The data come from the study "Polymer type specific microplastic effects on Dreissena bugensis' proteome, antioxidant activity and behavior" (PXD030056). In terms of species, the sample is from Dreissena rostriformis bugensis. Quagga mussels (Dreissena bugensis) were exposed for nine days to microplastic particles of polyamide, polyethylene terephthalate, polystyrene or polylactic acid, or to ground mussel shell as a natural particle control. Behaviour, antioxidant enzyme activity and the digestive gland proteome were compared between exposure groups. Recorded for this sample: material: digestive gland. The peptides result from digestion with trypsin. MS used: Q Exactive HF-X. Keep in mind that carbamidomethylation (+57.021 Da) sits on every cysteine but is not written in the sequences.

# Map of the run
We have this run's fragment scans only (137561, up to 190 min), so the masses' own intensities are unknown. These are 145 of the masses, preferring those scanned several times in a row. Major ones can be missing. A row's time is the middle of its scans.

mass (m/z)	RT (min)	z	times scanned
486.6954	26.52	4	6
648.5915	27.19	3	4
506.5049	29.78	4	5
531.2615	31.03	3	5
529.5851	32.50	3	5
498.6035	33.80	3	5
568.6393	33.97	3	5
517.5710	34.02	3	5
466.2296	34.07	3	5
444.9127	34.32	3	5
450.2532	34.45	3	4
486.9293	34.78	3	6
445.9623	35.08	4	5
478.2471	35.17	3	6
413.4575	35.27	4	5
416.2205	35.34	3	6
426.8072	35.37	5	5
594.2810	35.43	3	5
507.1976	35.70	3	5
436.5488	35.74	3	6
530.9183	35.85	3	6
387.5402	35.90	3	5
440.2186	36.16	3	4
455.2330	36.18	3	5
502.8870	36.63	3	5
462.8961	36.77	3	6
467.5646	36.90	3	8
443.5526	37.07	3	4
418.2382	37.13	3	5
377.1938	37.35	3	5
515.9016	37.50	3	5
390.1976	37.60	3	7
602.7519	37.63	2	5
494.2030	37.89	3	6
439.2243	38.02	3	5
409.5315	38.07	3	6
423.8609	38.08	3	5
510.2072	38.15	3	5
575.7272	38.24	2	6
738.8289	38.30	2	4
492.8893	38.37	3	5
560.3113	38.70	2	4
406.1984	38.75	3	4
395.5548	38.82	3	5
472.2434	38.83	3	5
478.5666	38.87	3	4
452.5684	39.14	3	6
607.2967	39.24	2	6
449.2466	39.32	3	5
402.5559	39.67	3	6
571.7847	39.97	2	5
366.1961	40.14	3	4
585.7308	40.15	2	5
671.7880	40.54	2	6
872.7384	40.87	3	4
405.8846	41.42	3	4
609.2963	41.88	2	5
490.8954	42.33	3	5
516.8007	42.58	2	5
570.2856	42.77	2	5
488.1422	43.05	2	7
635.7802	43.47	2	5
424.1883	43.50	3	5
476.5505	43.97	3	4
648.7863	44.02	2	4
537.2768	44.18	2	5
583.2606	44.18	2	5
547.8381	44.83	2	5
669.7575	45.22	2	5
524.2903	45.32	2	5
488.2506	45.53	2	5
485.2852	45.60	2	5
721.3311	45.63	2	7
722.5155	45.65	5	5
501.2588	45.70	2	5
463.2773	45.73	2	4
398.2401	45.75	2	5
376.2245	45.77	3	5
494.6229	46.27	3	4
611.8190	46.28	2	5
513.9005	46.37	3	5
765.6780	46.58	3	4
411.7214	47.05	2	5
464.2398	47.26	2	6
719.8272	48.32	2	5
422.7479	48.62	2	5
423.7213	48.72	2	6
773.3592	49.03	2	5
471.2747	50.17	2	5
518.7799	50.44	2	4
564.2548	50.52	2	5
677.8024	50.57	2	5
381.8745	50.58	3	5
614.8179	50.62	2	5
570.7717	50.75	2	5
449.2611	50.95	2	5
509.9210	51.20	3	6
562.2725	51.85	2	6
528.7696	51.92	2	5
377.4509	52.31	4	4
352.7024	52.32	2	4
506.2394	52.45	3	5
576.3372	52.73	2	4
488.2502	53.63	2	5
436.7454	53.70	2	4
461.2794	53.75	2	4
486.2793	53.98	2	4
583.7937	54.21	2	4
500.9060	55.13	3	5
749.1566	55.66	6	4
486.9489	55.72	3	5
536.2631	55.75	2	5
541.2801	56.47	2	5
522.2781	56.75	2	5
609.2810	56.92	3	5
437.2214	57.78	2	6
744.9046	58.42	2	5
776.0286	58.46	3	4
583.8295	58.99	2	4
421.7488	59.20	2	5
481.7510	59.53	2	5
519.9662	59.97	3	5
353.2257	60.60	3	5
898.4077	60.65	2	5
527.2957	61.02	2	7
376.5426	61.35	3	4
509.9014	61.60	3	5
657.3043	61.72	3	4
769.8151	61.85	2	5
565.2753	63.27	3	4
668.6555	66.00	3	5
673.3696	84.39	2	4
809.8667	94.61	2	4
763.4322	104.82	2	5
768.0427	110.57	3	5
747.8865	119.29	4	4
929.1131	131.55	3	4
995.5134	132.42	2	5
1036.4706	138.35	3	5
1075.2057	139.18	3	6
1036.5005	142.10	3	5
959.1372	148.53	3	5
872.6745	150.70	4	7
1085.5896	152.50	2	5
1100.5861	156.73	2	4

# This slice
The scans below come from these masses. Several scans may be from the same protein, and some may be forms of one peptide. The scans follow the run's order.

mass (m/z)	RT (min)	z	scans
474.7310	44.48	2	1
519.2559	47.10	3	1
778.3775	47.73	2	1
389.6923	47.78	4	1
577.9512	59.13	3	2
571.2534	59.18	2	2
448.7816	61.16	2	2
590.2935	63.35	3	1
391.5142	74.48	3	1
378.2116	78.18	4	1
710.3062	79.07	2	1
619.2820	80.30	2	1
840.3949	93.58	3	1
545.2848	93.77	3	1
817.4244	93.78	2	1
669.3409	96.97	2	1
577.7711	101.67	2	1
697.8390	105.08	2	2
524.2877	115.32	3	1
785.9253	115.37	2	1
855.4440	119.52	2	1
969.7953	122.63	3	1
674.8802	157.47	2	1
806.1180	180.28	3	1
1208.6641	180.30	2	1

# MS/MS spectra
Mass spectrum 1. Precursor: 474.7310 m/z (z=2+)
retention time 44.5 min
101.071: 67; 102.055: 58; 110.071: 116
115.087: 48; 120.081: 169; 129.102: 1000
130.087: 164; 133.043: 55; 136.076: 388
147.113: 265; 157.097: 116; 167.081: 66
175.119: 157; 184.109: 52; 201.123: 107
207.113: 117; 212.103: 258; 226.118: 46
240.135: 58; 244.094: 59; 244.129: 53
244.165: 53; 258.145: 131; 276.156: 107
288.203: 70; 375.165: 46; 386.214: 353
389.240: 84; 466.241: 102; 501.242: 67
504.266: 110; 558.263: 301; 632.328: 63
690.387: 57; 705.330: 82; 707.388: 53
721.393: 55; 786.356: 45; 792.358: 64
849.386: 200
First choice: VGSFGDGPGR
Confidence: high, 99%
Competing matches: n/a
Source protein: Uncharacterized protein (DPMN_185264, A0A9D4DKM4, Dreissena polymorpha)
Explained peaks:
* 120.081 = immonium F
* 129.102 = a2
* 157.097 = b2
* 175.119 = y1
* 212.103 = internal GPG
* 226.118 = b3-H2O
* 244.129 = b3
* 386.214 = y4
* 501.242 = y5
* 558.263 = y6
* 705.330 = y7
* 792.358 = y8
* 849.386 = y9

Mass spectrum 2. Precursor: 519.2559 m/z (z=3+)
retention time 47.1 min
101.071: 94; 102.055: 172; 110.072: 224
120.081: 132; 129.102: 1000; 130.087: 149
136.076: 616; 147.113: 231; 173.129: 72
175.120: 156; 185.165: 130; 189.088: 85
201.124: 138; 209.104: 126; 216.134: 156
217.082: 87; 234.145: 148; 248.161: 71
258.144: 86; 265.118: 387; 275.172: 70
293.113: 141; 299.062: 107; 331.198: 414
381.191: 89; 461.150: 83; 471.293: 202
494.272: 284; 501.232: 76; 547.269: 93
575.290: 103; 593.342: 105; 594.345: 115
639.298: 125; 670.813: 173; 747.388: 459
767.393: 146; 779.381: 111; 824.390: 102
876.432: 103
First choice: SKSEDEIKEEFSK
Confidence: fairly high, 90%
Competing matches: n/a
Source protein: RRM domain-containing protein (DPMN_042834, A0A9D4HZ43, Dreissena polymorpha)
Explained peaks:
* 102.055 = immonium E
* 120.081 = immonium F
* 129.102 = y1-H2O
* 130.087 = y1-NH3
* 147.113 = y1
* 216.134 = b2
* 234.145 = y2
* 265.118 = b5-H2O++
* 275.172 = a3
* 461.150 = internal SEDE
* 639.298 = y5
* 670.813 = y11++
* 767.393 = y6
Looks chimeric with: YESLTDPSK (2+), giving b2 293.113, y3 331.198, y5 547.269, y7 747.388, y8 876.432

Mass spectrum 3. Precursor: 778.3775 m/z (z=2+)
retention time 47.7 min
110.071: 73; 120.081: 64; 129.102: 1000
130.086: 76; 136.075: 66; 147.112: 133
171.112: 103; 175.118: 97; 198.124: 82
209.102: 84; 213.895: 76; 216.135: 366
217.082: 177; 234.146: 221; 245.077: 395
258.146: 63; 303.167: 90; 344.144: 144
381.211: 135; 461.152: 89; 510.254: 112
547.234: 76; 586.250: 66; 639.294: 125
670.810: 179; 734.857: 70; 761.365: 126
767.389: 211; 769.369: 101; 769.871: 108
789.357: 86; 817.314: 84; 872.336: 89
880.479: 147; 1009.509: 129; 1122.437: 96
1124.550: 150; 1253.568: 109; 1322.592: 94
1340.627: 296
The same neutral mass as scan 2, at another charge. Recurring here: that scan's b2, y1, y2, y5, y6 and y11++.
First choice: SKSEDEIKEEFSK
Confidence: high, 99%
Competing matches: n/a
Source protein: RRM domain-containing protein (DPMN_042834, A0A9D4HZ43, Dreissena polymorpha)
Explained peaks:
* 120.081 = immonium F
* 129.102 = y1-H2O
* 130.086 = y1-NH3
* 147.112 = y1
* 198.124 = b2-H2O
* 216.135 = b2
* 217.082 = internal SE
* 234.146 = y2
* 245.077 = internal ED
* 258.146 = internal KE
* 303.167 = b3
* 381.211 = y3
* 461.152 = internal SEDE
* 510.254 = y4
* 547.234 = b5
* 639.294 = y5
* 670.810 = y11++
* 734.857 = y12++
* 761.365 = a7
* 767.389 = y6
* 769.369 = p-H2O++
* 769.871 = p-NH3++
* 789.357 = b7
* 880.479 = y7
* 1009.509 = y8
* 1124.550 = y9
* 1253.568 = y10
* 1322.592 = b11
* 1340.627 = y11

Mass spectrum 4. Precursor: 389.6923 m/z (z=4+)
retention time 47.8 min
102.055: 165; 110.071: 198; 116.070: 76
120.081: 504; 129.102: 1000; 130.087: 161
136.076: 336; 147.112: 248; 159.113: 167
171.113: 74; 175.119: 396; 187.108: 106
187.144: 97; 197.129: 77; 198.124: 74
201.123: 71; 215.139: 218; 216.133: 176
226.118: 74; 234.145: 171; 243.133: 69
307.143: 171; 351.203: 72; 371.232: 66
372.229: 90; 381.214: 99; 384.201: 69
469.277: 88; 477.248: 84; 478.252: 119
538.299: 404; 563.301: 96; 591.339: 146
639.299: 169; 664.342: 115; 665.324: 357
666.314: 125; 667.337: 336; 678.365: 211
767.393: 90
Same neutral mass as scan 3, at another charge and at about the same time. The peaks in common include that scan's b2, y1, y2, y3, y5 and y6.
First choice: SKSEDEIKEEFSK
Confidence: high, 99%
Competing matches: n/a
Source protein: RRM domain-containing protein (DPMN_042834, A0A9D4HZ43, Dreissena polymorpha)
Explained peaks:
* 102.055 = immonium E
* 120.081 = immonium F
* 129.102 = y1-H2O
* 130.087 = y1-NH3
* 147.112 = y1
* 198.124 = b2-H2O
* 216.133 = b2
* 234.145 = y2
* 381.214 = y3
* 384.201 = y6++
* 639.299 = y5
* 767.393 = y6

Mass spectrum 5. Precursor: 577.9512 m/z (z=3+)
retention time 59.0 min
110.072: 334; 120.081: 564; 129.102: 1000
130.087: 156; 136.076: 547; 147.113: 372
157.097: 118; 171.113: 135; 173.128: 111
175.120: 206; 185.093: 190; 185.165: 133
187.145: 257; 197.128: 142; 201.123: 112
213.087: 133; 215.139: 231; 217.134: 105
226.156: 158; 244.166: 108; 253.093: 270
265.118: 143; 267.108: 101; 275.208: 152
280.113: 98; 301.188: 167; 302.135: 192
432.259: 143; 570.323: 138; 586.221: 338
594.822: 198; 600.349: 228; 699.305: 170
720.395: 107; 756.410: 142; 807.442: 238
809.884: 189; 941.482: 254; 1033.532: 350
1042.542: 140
First choice: LGFEHDPESSNMLKK
Confidence: high, 99%
Competing matches: n/a
Source protein: Uncharacterized protein (DPMN_185264, A0A9D4DKM4, Dreissena polymorpha)
Explained peaks:
* 110.072 = immonium H
* 120.081 = immonium F
* 129.102 = y1-H2O
* 130.087 = y1-NH3
* 147.113 = y1
* 171.113 = b2
* 275.208 = y2
* 699.305 = b6
* 720.395 = y6
* 807.442 = y7
* 809.884 = y14++
* 1033.532 = y9

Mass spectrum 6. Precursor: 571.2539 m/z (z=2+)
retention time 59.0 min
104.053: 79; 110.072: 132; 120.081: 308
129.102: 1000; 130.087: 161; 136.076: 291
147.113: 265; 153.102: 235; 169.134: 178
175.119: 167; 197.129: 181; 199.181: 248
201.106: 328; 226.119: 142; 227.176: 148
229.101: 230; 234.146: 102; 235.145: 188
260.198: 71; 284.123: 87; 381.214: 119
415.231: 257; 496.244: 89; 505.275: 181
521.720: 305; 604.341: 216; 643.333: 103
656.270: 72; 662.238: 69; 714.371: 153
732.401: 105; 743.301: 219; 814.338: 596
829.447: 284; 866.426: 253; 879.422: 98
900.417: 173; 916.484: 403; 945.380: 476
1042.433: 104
First choice: VPMASCDFSK
Confidence: high, 99%
Competing matches: n/a
Source protein: Glucosylceramidase (DPMN_032744, A0A9D4M4C4, Dreissena polymorpha)
Explained peaks:
* 104.053 = immonium M
* 120.081 = immonium F
* 129.102 = y1-H2O
* 130.087 = y1-NH3
* 147.113 = y1
* 169.134 = a2
* 197.129 = b2
* 234.146 = y2
* 381.214 = y3
* 496.244 = y4
* 521.720 = y9++
* 656.270 = y5
* 743.301 = y6
* 814.338 = y7
* 945.380 = y8
* 1042.433 = y9

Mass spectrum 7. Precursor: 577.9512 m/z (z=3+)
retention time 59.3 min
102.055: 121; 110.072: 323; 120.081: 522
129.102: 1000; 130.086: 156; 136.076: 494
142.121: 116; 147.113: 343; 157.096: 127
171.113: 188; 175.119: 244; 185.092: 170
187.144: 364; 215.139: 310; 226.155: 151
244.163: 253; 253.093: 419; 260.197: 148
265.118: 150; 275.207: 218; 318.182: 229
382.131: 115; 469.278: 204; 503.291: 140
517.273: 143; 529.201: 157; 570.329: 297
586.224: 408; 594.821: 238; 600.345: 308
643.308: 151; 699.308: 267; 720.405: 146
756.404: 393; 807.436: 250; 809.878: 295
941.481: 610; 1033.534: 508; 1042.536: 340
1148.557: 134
The same precursor as scan 5 and at about the same time. Recurring here: scan 5's b2, b6, y1, y2, y6, y7, y9 and y14++.
First choice: LGFEHDPESSNMLKK
Confidence: high, 99%
Competing matches: n/a
Source protein: Uncharacterized protein (DPMN_185264, A0A9D4DKM4, Dreissena polymorpha)
Explained peaks:
* 102.055 = immonium E
* 110.072 = immonium H
* 120.081 = immonium F
* 129.102 = y1-H2O
* 130.086 = y1-NH3
* 147.113 = y1
* 171.113 = b2
* 275.207 = y2
* 318.182 = b3
* 517.273 = y9++
* 529.201 = internal FEHD
* 643.308 = y11++
* 699.308 = b6
* 720.405 = y6
* 807.436 = y7
* 809.878 = y14++
* 1033.534 = y9
* 1148.557 = y10
Looks chimeric with: ITGQWTGPAPK (2+), giving b2 215.139, y2 244.163, y5 469.278, y7 756.404, y9 941.481, y10 1042.536

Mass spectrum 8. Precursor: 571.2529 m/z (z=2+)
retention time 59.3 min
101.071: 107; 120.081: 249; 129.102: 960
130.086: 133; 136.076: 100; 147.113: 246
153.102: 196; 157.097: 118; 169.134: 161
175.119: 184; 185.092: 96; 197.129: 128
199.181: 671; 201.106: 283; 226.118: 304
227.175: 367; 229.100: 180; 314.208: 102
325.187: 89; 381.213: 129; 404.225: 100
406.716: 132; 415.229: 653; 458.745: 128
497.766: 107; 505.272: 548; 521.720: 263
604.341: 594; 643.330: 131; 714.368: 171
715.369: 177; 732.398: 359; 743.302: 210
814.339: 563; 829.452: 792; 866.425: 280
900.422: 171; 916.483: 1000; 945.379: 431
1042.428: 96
The same precursor as scan 6 and at about the same time. Recurring here: that scan's b2, y1, y3, y6, y7, y8, y9 and y9++.
First choice: VPMASCDFSK
Confidence: high, 99%
Competing matches: n/a
Source protein: Glucosylceramidase (DPMN_032744, A0A9D4M4C4, Dreissena polymorpha)
Explained peaks:
* 120.081 = immonium F
* 129.102 = y1-H2O
* 130.086 = y1-NH3
* 147.113 = y1
* 169.134 = a2
* 197.129 = b2
* 381.213 = y3
* 521.720 = y9++
* 743.302 = y6
* 814.339 = y7
* 945.379 = y8
* 1042.428 = y9

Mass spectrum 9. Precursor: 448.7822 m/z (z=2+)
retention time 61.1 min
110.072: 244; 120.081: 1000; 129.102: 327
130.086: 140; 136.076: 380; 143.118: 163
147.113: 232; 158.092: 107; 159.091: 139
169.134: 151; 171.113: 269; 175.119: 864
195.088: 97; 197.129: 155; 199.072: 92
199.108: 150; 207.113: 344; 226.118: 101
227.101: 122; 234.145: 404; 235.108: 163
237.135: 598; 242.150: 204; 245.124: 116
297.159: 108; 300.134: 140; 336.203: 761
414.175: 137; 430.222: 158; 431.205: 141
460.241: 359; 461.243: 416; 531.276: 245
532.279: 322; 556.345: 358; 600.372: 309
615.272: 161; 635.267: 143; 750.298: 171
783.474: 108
First choice: LGAVPQALK
Confidence: fairly high, 90%
Competing matches: n/a
Source protein: Phytanoyl-CoA dioxygenase family protein (DPMN_099633, A0A9D4LHM6, Dreissena polymorpha)
Explained peaks:
* 129.102 = y1-H2O
* 130.086 = y1-NH3
* 143.118 = a2
* 147.113 = y1
* 171.113 = b2
* 242.150 = b3
* 556.345 = y5
* 783.474 = y8

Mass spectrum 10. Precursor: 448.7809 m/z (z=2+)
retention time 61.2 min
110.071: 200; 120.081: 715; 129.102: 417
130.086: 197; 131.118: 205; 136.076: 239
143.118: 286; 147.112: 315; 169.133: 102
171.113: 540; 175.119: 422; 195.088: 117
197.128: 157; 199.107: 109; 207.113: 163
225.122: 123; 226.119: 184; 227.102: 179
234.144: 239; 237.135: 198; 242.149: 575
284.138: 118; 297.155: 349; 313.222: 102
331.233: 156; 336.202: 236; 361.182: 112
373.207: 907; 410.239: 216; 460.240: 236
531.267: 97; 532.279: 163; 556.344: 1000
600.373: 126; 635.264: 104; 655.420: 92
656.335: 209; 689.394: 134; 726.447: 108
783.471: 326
The same precursor as scan 9 and at about the same time. Recurring here: that scan's b2, b3, y1, y5 and y8.
First choice: LGAVPQALK
Confidence: high, 99%
Competing matches: n/a
Source protein: Phytanoyl-CoA dioxygenase family protein (DPMN_099633, A0A9D4LHM6, Dreissena polymorpha)
Explained peaks:
* 129.102 = y1-H2O
* 130.086 = y1-NH3
* 143.118 = a2
* 147.112 = y1
* 171.113 = b2
* 242.149 = b3
* 297.155 = internal PQA
* 313.222 = y3-H2O
* 331.233 = y3
* 410.239 = internal PQAL
* 556.344 = y5
* 726.447 = y7
* 783.471 = y8

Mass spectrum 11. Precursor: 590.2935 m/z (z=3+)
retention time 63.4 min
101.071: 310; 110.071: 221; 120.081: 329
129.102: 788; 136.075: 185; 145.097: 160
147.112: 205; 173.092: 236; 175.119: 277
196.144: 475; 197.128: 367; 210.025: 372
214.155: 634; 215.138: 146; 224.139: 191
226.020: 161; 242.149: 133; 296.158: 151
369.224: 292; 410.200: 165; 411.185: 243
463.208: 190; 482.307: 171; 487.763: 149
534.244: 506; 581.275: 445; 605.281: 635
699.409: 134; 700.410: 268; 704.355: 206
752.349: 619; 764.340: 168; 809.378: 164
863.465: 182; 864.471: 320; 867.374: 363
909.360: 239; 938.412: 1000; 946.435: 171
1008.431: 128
First choice: IKDYGFVHFEDRDK
Confidence: fairly high, 90%
Competing matches: n/a
Source protein: RRM domain-containing protein (DPMN_042834, A0A9D4HZ43, Dreissena polymorpha)
Explained peaks:
* 110.071 = immonium H
* 120.081 = immonium F
* 129.102 = y1-H2O
* 136.075 = immonium Y
* 147.112 = y1
* 764.340 = y12++
* 809.378 = y6
* 946.435 = y7
Looks chimeric with: QIADFAAQCR (2+), giving y1 175.119, b2 242.149, y3 463.208, y4 534.244, y5 605.281, y6 752.349, y7 867.374, y8 938.412

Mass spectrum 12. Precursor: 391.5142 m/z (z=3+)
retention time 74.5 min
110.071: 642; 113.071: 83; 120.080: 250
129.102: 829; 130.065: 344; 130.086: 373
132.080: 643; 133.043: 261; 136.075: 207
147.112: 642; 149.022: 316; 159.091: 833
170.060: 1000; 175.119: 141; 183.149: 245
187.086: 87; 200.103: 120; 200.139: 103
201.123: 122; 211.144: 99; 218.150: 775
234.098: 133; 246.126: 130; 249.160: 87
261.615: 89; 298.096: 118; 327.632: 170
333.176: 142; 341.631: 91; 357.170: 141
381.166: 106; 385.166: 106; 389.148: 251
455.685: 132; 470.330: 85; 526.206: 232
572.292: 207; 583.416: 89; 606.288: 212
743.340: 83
First choice: no confident match

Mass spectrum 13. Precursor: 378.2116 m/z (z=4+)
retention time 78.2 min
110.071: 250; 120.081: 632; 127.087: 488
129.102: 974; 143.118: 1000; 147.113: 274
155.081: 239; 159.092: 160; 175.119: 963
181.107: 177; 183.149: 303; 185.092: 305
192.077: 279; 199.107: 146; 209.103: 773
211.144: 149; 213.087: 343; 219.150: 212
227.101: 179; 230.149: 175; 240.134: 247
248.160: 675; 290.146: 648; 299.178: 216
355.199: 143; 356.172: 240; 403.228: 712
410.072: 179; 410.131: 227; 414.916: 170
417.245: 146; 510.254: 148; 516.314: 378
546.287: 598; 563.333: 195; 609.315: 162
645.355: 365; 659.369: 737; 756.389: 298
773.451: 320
First choice: GPDPEKIKEILDR
Confidence: high, 99%
Competing matches: n/a
Source protein: RRM domain-containing protein (DPMN_042834, A0A9D4HZ43, Dreissena polymorpha)
Explained peaks:
* 127.087 = a2
* 155.081 = b2
* 175.119 = y1
* 290.146 = y2
* 355.199 = internal PEK
* 403.228 = y3
* 516.314 = y4
* 563.333 = y9-H2O++
* 645.355 = y5
* 773.451 = y6

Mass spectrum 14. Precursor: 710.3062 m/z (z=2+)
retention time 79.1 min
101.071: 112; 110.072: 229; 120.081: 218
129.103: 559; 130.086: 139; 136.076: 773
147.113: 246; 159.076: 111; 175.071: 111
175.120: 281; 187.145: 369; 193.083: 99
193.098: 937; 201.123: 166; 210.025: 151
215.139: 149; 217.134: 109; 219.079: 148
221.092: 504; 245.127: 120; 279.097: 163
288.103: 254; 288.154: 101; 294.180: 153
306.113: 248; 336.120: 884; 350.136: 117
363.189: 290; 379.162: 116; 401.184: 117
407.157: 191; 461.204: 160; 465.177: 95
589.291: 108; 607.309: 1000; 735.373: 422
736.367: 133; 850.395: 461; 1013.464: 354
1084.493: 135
First choice: GYDAYDGAPFSEK
Confidence: high, 99%
Competing matches: n/a
Source protein: Uncharacterized protein (DPMN_185264, A0A9D4DKM4, Dreissena polymorpha)
Explained peaks:
* 120.081 = immonium F
* 129.103 = y1-H2O
* 130.086 = y1-NH3
* 136.076 = immonium Y
* 147.113 = y1
* 193.098 = a2
* 217.134 = internal PF-CO
* 221.092 = b2
* 245.127 = internal PF
* 279.097 = internal YD
* 336.120 = b3
* 350.136 = internal YDA
* 363.189 = y3
* 379.162 = a4
* 407.157 = b4
* 461.204 = internal PFSE
* 607.309 = y5
* 735.373 = y7
* 850.395 = y8
* 1013.464 = y9
* 1084.493 = y10

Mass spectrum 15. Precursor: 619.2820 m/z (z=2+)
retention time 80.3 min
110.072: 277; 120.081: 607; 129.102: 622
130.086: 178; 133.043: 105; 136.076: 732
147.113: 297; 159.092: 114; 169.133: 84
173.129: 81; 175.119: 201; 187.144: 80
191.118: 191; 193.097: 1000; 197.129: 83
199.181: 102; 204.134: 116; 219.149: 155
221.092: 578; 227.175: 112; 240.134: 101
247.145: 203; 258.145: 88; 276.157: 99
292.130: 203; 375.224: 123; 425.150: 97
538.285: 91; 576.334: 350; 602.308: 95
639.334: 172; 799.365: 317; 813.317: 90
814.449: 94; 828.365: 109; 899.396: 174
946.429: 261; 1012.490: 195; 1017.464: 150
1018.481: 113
First choice: not identified

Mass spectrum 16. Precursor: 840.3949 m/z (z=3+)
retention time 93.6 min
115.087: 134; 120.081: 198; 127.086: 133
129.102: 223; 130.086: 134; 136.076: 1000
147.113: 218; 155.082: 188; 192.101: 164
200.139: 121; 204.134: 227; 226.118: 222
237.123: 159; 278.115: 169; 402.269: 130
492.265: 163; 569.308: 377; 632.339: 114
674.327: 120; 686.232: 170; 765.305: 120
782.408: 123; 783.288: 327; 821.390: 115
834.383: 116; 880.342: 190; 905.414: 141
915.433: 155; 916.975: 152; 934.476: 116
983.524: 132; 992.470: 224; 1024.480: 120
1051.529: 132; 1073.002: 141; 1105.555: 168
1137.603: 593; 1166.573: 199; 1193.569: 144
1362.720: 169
First choice: YGGPPPDWGDDPQPGPGHEVFIGK
Confidence: fairly high, 90%
Competing matches: n/a
Source protein: RRM domain-containing protein (DPMN_042834, A0A9D4HZ43, Dreissena polymorpha)
Explained peaks:
* 120.081 = immonium F
* 127.086 = internal GP-CO
* 129.102 = y1-H2O
* 130.086 = y1-NH3
* 136.076 = immonium Y
* 147.113 = y1
* 155.082 = internal GP
* 204.134 = y2
* 226.118 = internal PQ
* 278.115 = b3
* 492.265 = y9++
* 569.308 = y11++
* 834.383 = p-H2O+++
* 983.524 = y9
* 1024.480 = y19++
* 1073.002 = y20++
* 1137.603 = y11
* 1362.720 = y13

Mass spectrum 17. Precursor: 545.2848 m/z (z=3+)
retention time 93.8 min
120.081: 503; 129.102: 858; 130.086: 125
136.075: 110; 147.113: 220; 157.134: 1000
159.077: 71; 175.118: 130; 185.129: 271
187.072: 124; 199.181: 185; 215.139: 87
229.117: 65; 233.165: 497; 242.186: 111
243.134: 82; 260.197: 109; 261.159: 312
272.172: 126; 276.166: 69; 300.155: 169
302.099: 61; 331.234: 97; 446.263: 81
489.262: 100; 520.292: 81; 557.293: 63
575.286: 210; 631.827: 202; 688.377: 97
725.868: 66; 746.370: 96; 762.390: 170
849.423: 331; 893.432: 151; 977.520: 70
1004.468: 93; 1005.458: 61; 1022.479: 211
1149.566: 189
First choice: ALDALKEFNADDAIK
Confidence: high, 99%
Competing matches: n/a
Source protein: RRM domain-containing protein (DPMN_042834, A0A9D4HZ43, Dreissena polymorpha)
Explained peaks:
* 120.081 = immonium F
* 129.102 = y1-H2O
* 130.086 = y1-NH3
* 147.113 = y1
* 157.134 = a2
* 159.077 = internal DA-CO
* 185.129 = b2
* 187.072 = internal DA
* 229.117 = internal LD
* 242.186 = y2-H2O
* 260.197 = y2
* 300.155 = b3
* 302.099 = internal ADD
* 331.234 = y3
* 446.263 = y4
* 746.370 = y7
* 893.432 = y8
* 1004.468 = y9-H2O
* 1005.458 = y9-NH3
* 1022.479 = y9
Looks chimeric with: LFLIGDKSNQMLTR (3+), giving y1 175.118, b2 261.159, y2 276.166, y4 520.292, y6 762.390, y7 849.423, y8 977.520, y10 1149.566

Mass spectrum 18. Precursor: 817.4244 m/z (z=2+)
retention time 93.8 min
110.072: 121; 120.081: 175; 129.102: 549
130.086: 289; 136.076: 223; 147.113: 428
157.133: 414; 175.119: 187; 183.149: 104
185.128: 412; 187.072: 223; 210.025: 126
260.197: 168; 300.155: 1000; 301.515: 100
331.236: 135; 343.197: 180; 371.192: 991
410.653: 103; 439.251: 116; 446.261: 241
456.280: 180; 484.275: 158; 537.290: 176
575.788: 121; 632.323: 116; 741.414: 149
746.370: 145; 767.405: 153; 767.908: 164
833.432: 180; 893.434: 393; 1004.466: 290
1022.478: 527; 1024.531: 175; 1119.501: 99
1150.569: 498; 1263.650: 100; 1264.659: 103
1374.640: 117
Same neutral mass as scan 17, at another charge and at about the same time. Recurring here: scan 17's b3, y1, y2, y3, y4, y7, y8 and y9.
First choice: ALDALKEFNADDAIK
Confidence: high, 99%
Competing matches: n/a
Source protein: RRM domain-containing protein (DPMN_042834, A0A9D4HZ43, Dreissena polymorpha)
Explained peaks:
* 120.081 = immonium F
* 129.102 = y1-H2O
* 130.086 = y1-NH3
* 147.113 = y1
* 157.133 = a2
* 185.128 = b2
* 187.072 = internal DA
* 260.197 = y2
* 300.155 = b3
* 331.236 = y3
* 343.197 = a4
* 371.192 = b4
* 446.261 = y4
* 456.280 = a5
* 484.275 = b5
* 537.290 = b10++
* 575.788 = y10++
* 632.323 = y6
* 741.414 = b7
* 746.370 = y7
* 893.434 = y8
* 1004.466 = y9-H2O
* 1022.478 = y9
* 1150.569 = y10
* 1263.650 = y11
* 1264.659 = y11 M+1
* 1374.640 = b13

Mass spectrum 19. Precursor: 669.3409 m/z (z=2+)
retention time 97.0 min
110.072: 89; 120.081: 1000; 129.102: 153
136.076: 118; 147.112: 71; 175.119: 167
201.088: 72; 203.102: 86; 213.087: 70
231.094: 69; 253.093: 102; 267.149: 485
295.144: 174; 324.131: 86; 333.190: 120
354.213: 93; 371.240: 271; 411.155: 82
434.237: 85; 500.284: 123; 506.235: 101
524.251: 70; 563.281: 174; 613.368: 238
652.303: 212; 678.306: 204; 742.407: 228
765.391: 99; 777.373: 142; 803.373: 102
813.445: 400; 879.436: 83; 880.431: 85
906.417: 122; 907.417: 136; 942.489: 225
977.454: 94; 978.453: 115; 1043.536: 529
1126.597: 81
First choice: FFTEAELEPVR
Confidence: high, 99%
Competing matches: n/a
Source protein: Phytanoyl-CoA dioxygenase family protein (DPMN_099633, A0A9D4LHM6, Dreissena polymorpha)
Explained peaks:
* 120.081 = immonium F
* 175.119 = y1
* 201.088 = internal EA
* 267.149 = a2
* 295.144 = b2
* 354.213 = y3-NH3
* 371.240 = y3
* 500.284 = y4
* 613.368 = y5
* 742.407 = y6
* 813.445 = y7
* 942.489 = y8
* 1043.536 = y9
Looks chimeric with: DHASIQINFAEVDETTGR (3+), giving b2 253.093, b3 324.131, y3 333.190, y4 434.237, y5 563.281, b6 652.303, y6 678.306, b7 765.391, y7 777.373, b8 879.436, y8 906.417, y9 977.454

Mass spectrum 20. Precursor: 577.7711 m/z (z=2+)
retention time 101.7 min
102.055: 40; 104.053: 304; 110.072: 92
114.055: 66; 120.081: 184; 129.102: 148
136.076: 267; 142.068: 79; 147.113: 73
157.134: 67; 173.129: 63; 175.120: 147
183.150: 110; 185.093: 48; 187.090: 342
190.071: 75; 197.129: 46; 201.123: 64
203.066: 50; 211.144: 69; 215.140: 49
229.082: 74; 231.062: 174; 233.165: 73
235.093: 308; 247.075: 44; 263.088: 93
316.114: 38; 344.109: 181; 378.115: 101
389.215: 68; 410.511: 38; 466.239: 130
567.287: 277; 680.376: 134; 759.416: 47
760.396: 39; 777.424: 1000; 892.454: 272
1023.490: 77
First choice: MMDPLTGFSR
Confidence: high, 99%
Competing matches: n/a
Source protein: RRM domain-containing protein (DPMN_042834, A0A9D4HZ43, Dreissena polymorpha)
Explained peaks:
* 104.053 = immonium M
* 120.081 = immonium F
* 175.120 = y1
* 183.150 = internal PL-CO
* 197.129 = internal LT-H2O
* 211.144 = internal PL
* 215.140 = internal LT
* 235.093 = a2
* 247.075 = internal MD
* 263.088 = b2
* 378.115 = b3
* 389.215 = y7++
* 466.239 = y4
* 567.287 = y5
* 680.376 = y6
* 759.416 = y7-H2O
* 760.396 = y7-NH3
* 777.424 = y7
* 892.454 = y8
* 1023.490 = y9

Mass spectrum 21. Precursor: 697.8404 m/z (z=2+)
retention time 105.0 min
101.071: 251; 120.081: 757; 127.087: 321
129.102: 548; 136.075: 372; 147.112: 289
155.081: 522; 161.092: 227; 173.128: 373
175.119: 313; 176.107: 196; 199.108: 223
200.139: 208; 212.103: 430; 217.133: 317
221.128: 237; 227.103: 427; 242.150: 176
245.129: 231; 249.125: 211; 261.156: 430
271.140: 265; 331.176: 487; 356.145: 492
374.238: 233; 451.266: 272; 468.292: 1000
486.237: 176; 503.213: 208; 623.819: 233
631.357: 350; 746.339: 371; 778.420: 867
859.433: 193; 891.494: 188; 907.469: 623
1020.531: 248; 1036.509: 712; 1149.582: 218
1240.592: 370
First choice: GPGFEEFYPPVR
Confidence: high, 99%
Competing matches: n/a
Source protein: RRM domain-containing protein (DPMN_042834, A0A9D4HZ43, Dreissena polymorpha)
Explained peaks:
* 120.081 = immonium F
* 127.087 = a2
* 136.075 = immonium Y
* 155.081 = b2
* 175.119 = y1
* 212.103 = b3
* 451.266 = y4-NH3
* 468.292 = y4
* 631.357 = y5
* 778.420 = y6
* 907.469 = y7
* 1036.509 = y8
* 1240.592 = y10

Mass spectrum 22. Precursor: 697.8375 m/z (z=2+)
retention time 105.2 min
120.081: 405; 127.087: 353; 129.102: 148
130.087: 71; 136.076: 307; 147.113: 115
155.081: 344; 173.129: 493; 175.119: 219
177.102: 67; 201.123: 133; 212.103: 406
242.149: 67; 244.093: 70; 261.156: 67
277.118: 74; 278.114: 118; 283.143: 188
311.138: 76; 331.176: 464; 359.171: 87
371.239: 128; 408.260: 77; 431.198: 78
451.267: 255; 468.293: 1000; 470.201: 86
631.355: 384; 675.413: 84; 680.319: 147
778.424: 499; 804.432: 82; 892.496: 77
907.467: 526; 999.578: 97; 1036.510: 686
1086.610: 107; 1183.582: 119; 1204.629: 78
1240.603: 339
Same precursor as scan 21 and at about the same time. Recurring here: scan 21's b3, y1, y4, y5, y6, y7, y8 and y10.
First choice: GPGFEEFYPPVR
Confidence: high, 99%
Competing matches: n/a
Source protein: RRM domain-containing protein (DPMN_042834, A0A9D4HZ43, Dreissena polymorpha)
Explained peaks:
* 120.081 = immonium F
* 127.087 = a2
* 136.076 = immonium Y
* 155.081 = b2
* 175.119 = y1
* 212.103 = b3
* 277.118 = internal FE
* 283.143 = internal FY-CO
* 311.138 = internal FY
* 331.176 = a4
* 359.171 = b4
* 371.239 = y3
* 451.267 = y4-NH3
* 468.293 = y4
* 470.201 = b5-H2O
* 631.355 = y5
* 778.424 = y6
* 907.467 = y7
* 1036.510 = y8
* 1183.582 = y9
* 1240.603 = y10

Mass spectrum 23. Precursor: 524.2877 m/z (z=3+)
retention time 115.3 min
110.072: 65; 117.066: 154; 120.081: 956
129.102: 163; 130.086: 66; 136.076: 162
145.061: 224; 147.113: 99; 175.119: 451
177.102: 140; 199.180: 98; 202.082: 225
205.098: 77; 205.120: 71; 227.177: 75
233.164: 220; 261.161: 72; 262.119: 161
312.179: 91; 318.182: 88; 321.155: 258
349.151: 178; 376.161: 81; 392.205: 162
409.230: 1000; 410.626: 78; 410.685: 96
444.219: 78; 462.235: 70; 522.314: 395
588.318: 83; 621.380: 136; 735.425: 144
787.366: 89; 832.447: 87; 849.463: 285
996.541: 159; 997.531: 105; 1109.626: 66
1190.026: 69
First choice: SGGFILFNNVIPHR
Confidence: high, 99%
Competing matches: n/a
Source protein: Phytanoyl-CoA dioxygenase family protein (DPMN_099633, A0A9D4LHM6, Dreissena polymorpha)
Explained peaks:
* 110.072 = immonium H
* 117.066 = a2
* 120.081 = immonium F
* 145.061 = b2
* 175.119 = y1
* 177.102 = internal GF-CO
* 199.180 = internal IL-CO
* 202.082 = b3
* 205.098 = internal GF
* 205.120 = y3++
* 227.177 = internal IL
* 233.164 = internal FI-CO
* 261.161 = internal FI
* 262.119 = internal FN
* 312.179 = y2
* 318.182 = internal GFI
* 321.155 = a4
* 349.151 = b4
* 376.161 = internal FNN
* 392.205 = y3-NH3
* 409.230 = y3
* 444.219 = b5-H2O
* 462.235 = b5
* 522.314 = y4
* 621.380 = y5
* 735.425 = y6
* 832.447 = y7-NH3
* 849.463 = y7
* 996.541 = y8
* 1109.626 = y9

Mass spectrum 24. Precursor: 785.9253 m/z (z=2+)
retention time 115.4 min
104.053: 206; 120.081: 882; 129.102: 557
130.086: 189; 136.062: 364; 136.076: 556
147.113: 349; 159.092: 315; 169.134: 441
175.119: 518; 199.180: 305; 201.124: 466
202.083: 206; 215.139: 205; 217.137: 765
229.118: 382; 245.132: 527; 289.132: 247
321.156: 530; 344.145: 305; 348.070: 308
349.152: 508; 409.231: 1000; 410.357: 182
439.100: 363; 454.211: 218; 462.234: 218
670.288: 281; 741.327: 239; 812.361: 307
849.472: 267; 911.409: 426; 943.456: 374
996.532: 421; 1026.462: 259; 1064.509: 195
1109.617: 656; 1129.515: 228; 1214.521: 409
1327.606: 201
The same neutral mass as scan 23, in a different charge state and at about the same time. Recurring here: scan 23's b3, b4, b5, y1, y3, y7, y8 and y9.
First choice: SGGFILFNNVIPHR
Confidence: high, 99%
Competing matches: n/a
Source protein: Phytanoyl-CoA dioxygenase family protein (DPMN_099633, A0A9D4LHM6, Dreissena polymorpha)
Explained peaks:
* 120.081 = immonium F
* 175.119 = y1
* 202.083 = b3
* 321.156 = a4
* 349.152 = b4
* 409.231 = y3
* 462.234 = b5
* 849.472 = y7
* 996.532 = y8
* 1109.617 = y9

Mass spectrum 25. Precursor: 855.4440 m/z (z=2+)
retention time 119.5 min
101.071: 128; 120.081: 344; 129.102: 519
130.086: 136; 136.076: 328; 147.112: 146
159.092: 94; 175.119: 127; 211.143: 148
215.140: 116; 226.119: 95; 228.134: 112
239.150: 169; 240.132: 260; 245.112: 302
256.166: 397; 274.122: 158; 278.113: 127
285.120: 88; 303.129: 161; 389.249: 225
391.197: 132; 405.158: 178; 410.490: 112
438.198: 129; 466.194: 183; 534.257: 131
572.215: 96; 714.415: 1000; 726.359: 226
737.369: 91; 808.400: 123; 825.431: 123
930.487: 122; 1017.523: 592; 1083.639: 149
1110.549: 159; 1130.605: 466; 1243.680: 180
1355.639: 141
First choice: AALVNMGDLVTYDTVK
Confidence: fairly high, 90%
Competing matches: n/a
Source protein: Mitochondrial uncoupling protein 4 (DPMN_034939, A0A9D4RMF7, Dreissena polymorpha)
Explained peaks:
* 129.102 = y1-H2O
* 130.086 = y1-NH3
* 136.076 = immonium Y
* 147.112 = y1
* 256.166 = b3
* 726.359 = y6
* 808.400 = y7-NH3
* 825.431 = y7
* 1110.549 = y10
* 1355.639 = y12
Looks chimeric with: TSNYLLSTDPIDLTR (2+), giving y1 175.119, b3 303.129, y3 389.249, b4 466.194, y8 930.487, y10 1130.605, y11 1243.680

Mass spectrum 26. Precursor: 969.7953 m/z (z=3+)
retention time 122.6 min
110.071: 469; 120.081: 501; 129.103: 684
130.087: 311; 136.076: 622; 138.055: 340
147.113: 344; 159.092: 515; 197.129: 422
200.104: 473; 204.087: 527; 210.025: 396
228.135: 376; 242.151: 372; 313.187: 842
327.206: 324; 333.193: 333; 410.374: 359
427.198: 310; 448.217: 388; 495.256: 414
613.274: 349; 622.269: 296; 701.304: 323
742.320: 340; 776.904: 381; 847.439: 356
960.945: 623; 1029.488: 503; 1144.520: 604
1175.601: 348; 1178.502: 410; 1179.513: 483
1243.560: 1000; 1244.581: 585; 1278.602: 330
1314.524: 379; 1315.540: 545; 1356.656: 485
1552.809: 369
First choice: TGGPNWQNNLADSPVIVDAEKDEFYK
Confidence: fairly high, 90%
Competing matches: n/a
Source protein: Glucosylceramidase (DPMN_032744, A0A9D4M4C4, Dreissena polymorpha)
Explained peaks:
* 120.081 = immonium F
* 129.103 = y1-H2O
* 130.087 = y1-NH3
* 136.076 = immonium Y
* 147.113 = y1
* 159.092 = immonium W
* 427.198 = b5
* 613.274 = b6
* 701.304 = y5
* 776.904 = y13++
* 1029.488 = y8
* 1144.520 = y9
* 1243.560 = y10
* 1356.656 = y11
* 1552.809 = y13

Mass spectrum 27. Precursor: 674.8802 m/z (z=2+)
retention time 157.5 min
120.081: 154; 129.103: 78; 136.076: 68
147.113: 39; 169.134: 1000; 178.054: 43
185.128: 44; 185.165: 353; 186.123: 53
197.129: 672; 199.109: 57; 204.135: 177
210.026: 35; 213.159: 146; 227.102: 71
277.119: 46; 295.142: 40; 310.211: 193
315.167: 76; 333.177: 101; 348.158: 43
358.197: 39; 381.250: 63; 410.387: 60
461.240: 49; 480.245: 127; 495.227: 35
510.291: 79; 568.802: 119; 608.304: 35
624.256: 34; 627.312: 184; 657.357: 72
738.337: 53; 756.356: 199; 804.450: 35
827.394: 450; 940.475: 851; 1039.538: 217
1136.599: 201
First choice: LVPVLAEFFEGK
Confidence: high, 99%
Competing matches: n/a
Source protein: Uncharacterized protein (DPMN_185264, A0A9D4DKM4, Dreissena polymorpha)
Explained peaks:
* 120.081 = immonium F
* 129.103 = y1-H2O
* 147.113 = y1
* 169.134 = internal VP-CO
* 185.128 = internal LA
* 185.165 = a2
* 186.123 = y2-H2O
* 197.129 = internal VP
* 204.135 = y2
* 213.159 = b2
* 277.119 = internal EF
* 295.142 = internal FF
* 310.211 = b3
* 315.167 = y3-H2O
* 333.177 = y3
* 348.158 = internal AEF
* 381.250 = internal PVLA
* 461.240 = internal LAEF
* 480.245 = y4
* 495.227 = internal AEFF
* 510.291 = internal PVLAE
* 568.802 = y10++
* 627.312 = y5
* 657.357 = internal PVLAEF
* 738.337 = y6-H2O
* 756.356 = y6
* 827.394 = y7
* 940.475 = y8
* 1039.538 = y9
* 1136.599 = y10

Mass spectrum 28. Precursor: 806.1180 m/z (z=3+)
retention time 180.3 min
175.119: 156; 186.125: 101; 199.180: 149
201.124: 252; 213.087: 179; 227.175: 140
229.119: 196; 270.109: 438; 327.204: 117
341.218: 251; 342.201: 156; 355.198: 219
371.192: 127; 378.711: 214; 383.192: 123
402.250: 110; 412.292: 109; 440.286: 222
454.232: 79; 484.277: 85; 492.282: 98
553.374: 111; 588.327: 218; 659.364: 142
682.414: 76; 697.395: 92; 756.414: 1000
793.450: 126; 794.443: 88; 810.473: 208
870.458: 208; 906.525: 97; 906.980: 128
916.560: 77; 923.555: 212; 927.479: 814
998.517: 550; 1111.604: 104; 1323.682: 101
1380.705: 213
First choice: LLNVIEQLIGPDIAGNPAWNLR
Confidence: high, 99%
Competing matches: n/a
Source protein: Phytanoyl-CoA dioxygenase family protein (DPMN_099633, A0A9D4LHM6, Dreissena polymorpha)
Explained peaks:
* 175.119 = y1
* 199.180 = a2
* 201.124 = internal DI-CO
* 213.087 = internal PD
* 227.175 = b2
* 229.119 = internal DI
* 270.109 = internal GPD
* 327.204 = internal LNV
* 341.218 = b3
* 342.201 = internal VIE
* 371.192 = internal IEQ
* 378.711 = y6++
* 383.192 = internal IGPD
* 402.250 = y3
* 412.292 = a4
* 440.286 = b4
* 454.232 = internal PDIAG
* 484.277 = internal IEQL
* 553.374 = b5
* 588.327 = y4
* 659.364 = y5
* 682.414 = b6
* 756.414 = y6
* 793.450 = b7-NH3
* 810.473 = b7
* 870.458 = y7
* 906.525 = b8-NH3
* 923.555 = b8
* 927.479 = y8
* 998.517 = y9
* 1111.604 = y10
* 1323.682 = y12
* 1380.705 = y13

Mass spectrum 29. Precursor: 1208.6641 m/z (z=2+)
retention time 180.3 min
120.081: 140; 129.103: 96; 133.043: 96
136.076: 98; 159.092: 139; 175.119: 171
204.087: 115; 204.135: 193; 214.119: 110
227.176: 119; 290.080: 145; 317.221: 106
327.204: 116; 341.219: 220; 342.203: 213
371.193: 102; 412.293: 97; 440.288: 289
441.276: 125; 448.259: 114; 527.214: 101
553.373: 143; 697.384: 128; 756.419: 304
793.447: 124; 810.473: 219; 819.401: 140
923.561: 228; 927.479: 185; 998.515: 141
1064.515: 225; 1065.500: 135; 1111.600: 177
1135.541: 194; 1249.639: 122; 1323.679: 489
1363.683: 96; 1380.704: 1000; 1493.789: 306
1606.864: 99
The same neutral mass as scan 28, at another charge and at about the same time. Recurring here: that scan's b8, y1, y6, y8, y9, y10, y12 and y13.
First choice: LLNVIEQLIGPDIAGNPAWNLR
Confidence: high, 99%
Competing matches: n/a
Source protein: Phytanoyl-CoA dioxygenase family protein (DPMN_099633, A0A9D4LHM6, Dreissena polymorpha)
Explained peaks:
* 159.092 = immonium W
* 175.119 = y1
* 214.119 = internal NV
* 227.176 = b2
* 327.204 = internal LNV
* 341.219 = b3
* 342.203 = internal VIE
* 371.193 = internal IEQ
* 412.293 = a4
* 440.288 = b4
* 553.373 = b5
* 756.419 = y6
* 793.447 = b7-NH3
* 810.473 = b7
* 923.561 = b8
* 927.479 = y8
* 998.515 = y9
* 1111.600 = y10
* 1323.679 = y12
* 1363.683 = y13-NH3
* 1380.704 = y13
* 1493.789 = y14
* 1606.864 = y15

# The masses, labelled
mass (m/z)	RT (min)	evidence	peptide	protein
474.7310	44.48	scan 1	VGSFGDGPGR	Uncharacterized protein (A0A9D4DKM4)
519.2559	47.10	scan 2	SKSEDEIKEEFSK	RRM domain-containing protein (A0A9D4HZ43)
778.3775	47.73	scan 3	SKSEDEIKEEFSK	RRM domain-containing protein (A0A9D4HZ43)
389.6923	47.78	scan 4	SKSEDEIKEEFSK	RRM domain-containing protein (A0A9D4HZ43)
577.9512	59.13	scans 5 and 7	LGFEHDPESSNMLKK	Uncharacterized protein (A0A9D4DKM4)
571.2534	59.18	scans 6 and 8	VPMASCDFSK	Glucosylceramidase (A0A9D4M4C4)
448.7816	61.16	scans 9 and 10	LGAVPQALK	Phytanoyl-CoA dioxygenase family protein (A0A9D4LHM6)
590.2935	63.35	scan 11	IKDYGFVHFEDRDK	RRM domain-containing protein (A0A9D4HZ43)
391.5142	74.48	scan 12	unknown	-
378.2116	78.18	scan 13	GPDPEKIKEILDR	RRM domain-containing protein (A0A9D4HZ43)
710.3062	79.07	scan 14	GYDAYDGAPFSEK	Uncharacterized protein (A0A9D4DKM4)
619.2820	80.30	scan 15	unknown	-
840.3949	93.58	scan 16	YGGPPPDWGDDPQPGPGHEVFIGK	RRM domain-containing protein (A0A9D4HZ43)
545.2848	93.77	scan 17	ALDALKEFNADDAIK	RRM domain-containing protein (A0A9D4HZ43)
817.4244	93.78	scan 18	ALDALKEFNADDAIK	RRM domain-containing protein (A0A9D4HZ43)
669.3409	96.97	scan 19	FFTEAELEPVR	Phytanoyl-CoA dioxygenase family protein (A0A9D4LHM6)
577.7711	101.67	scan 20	MMDPLTGFSR	RRM domain-containing protein (A0A9D4HZ43)
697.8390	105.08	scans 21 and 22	GPGFEEFYPPVR	RRM domain-containing protein (A0A9D4HZ43)
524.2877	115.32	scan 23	SGGFILFNNVIPHR	Phytanoyl-CoA dioxygenase family protein (A0A9D4LHM6)
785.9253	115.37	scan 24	SGGFILFNNVIPHR	Phytanoyl-CoA dioxygenase family protein (A0A9D4LHM6)
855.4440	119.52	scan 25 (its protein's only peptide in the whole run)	AALVNMGDLVTYDTVK	Mitochondrial uncoupling protein 4 (A0A9D4RMF7) (rests on one peptide)
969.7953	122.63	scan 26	TGGPNWQNNLADSPVIVDAEKDEFYK	Glucosylceramidase (A0A9D4M4C4)
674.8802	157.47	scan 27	LVPVLAEFFEGK	Uncharacterized protein (A0A9D4DKM4)
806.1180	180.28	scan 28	LLNVIEQLIGPDIAGNPAWNLR	Phytanoyl-CoA dioxygenase family protein (A0A9D4LHM6)
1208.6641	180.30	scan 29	LLNVIEQLIGPDIAGNPAWNLR	Phytanoyl-CoA dioxygenase family protein (A0A9D4LHM6)

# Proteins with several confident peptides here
- Scans 1, 5, 7, 14 and 27: 4 peptides of Uncharacterized protein (DPMN_185264, A0A9D4DKM4, Dreissena polymorpha). These scans cover residues 125-136, 138-147, 160-172 and 255-269 of its 299 residues.
- Scans 2, 3, 4, 11, 13, 16, 17, 18, 20, 21 and 22: 7 peptides of RRM domain-containing protein (DPMN_042834, A0A9D4HZ43, Dreissena polymorpha). These scans cover residues 60-74, 116-128, 142-165, 191-200, 250-262, 368-381 and 424-435 of its 636 residues.
- Scans 6, 8 and 26: 2 peptides of Glucosylceramidase (DPMN_032744, A0A9D4M4C4, Dreissena polymorpha). These scans cover residues 148-157 and 416-441 of its 532 residues.
- Scans 9, 10, 19, 23, 24, 28 and 29: 4 peptides of Phytanoyl-CoA dioxygenase family protein (DPMN_099633, A0A9D4LHM6, Dreissena polymorpha). These scans cover residues 64-74, 124-132, 140-161 and 258-271 of its 393 residues.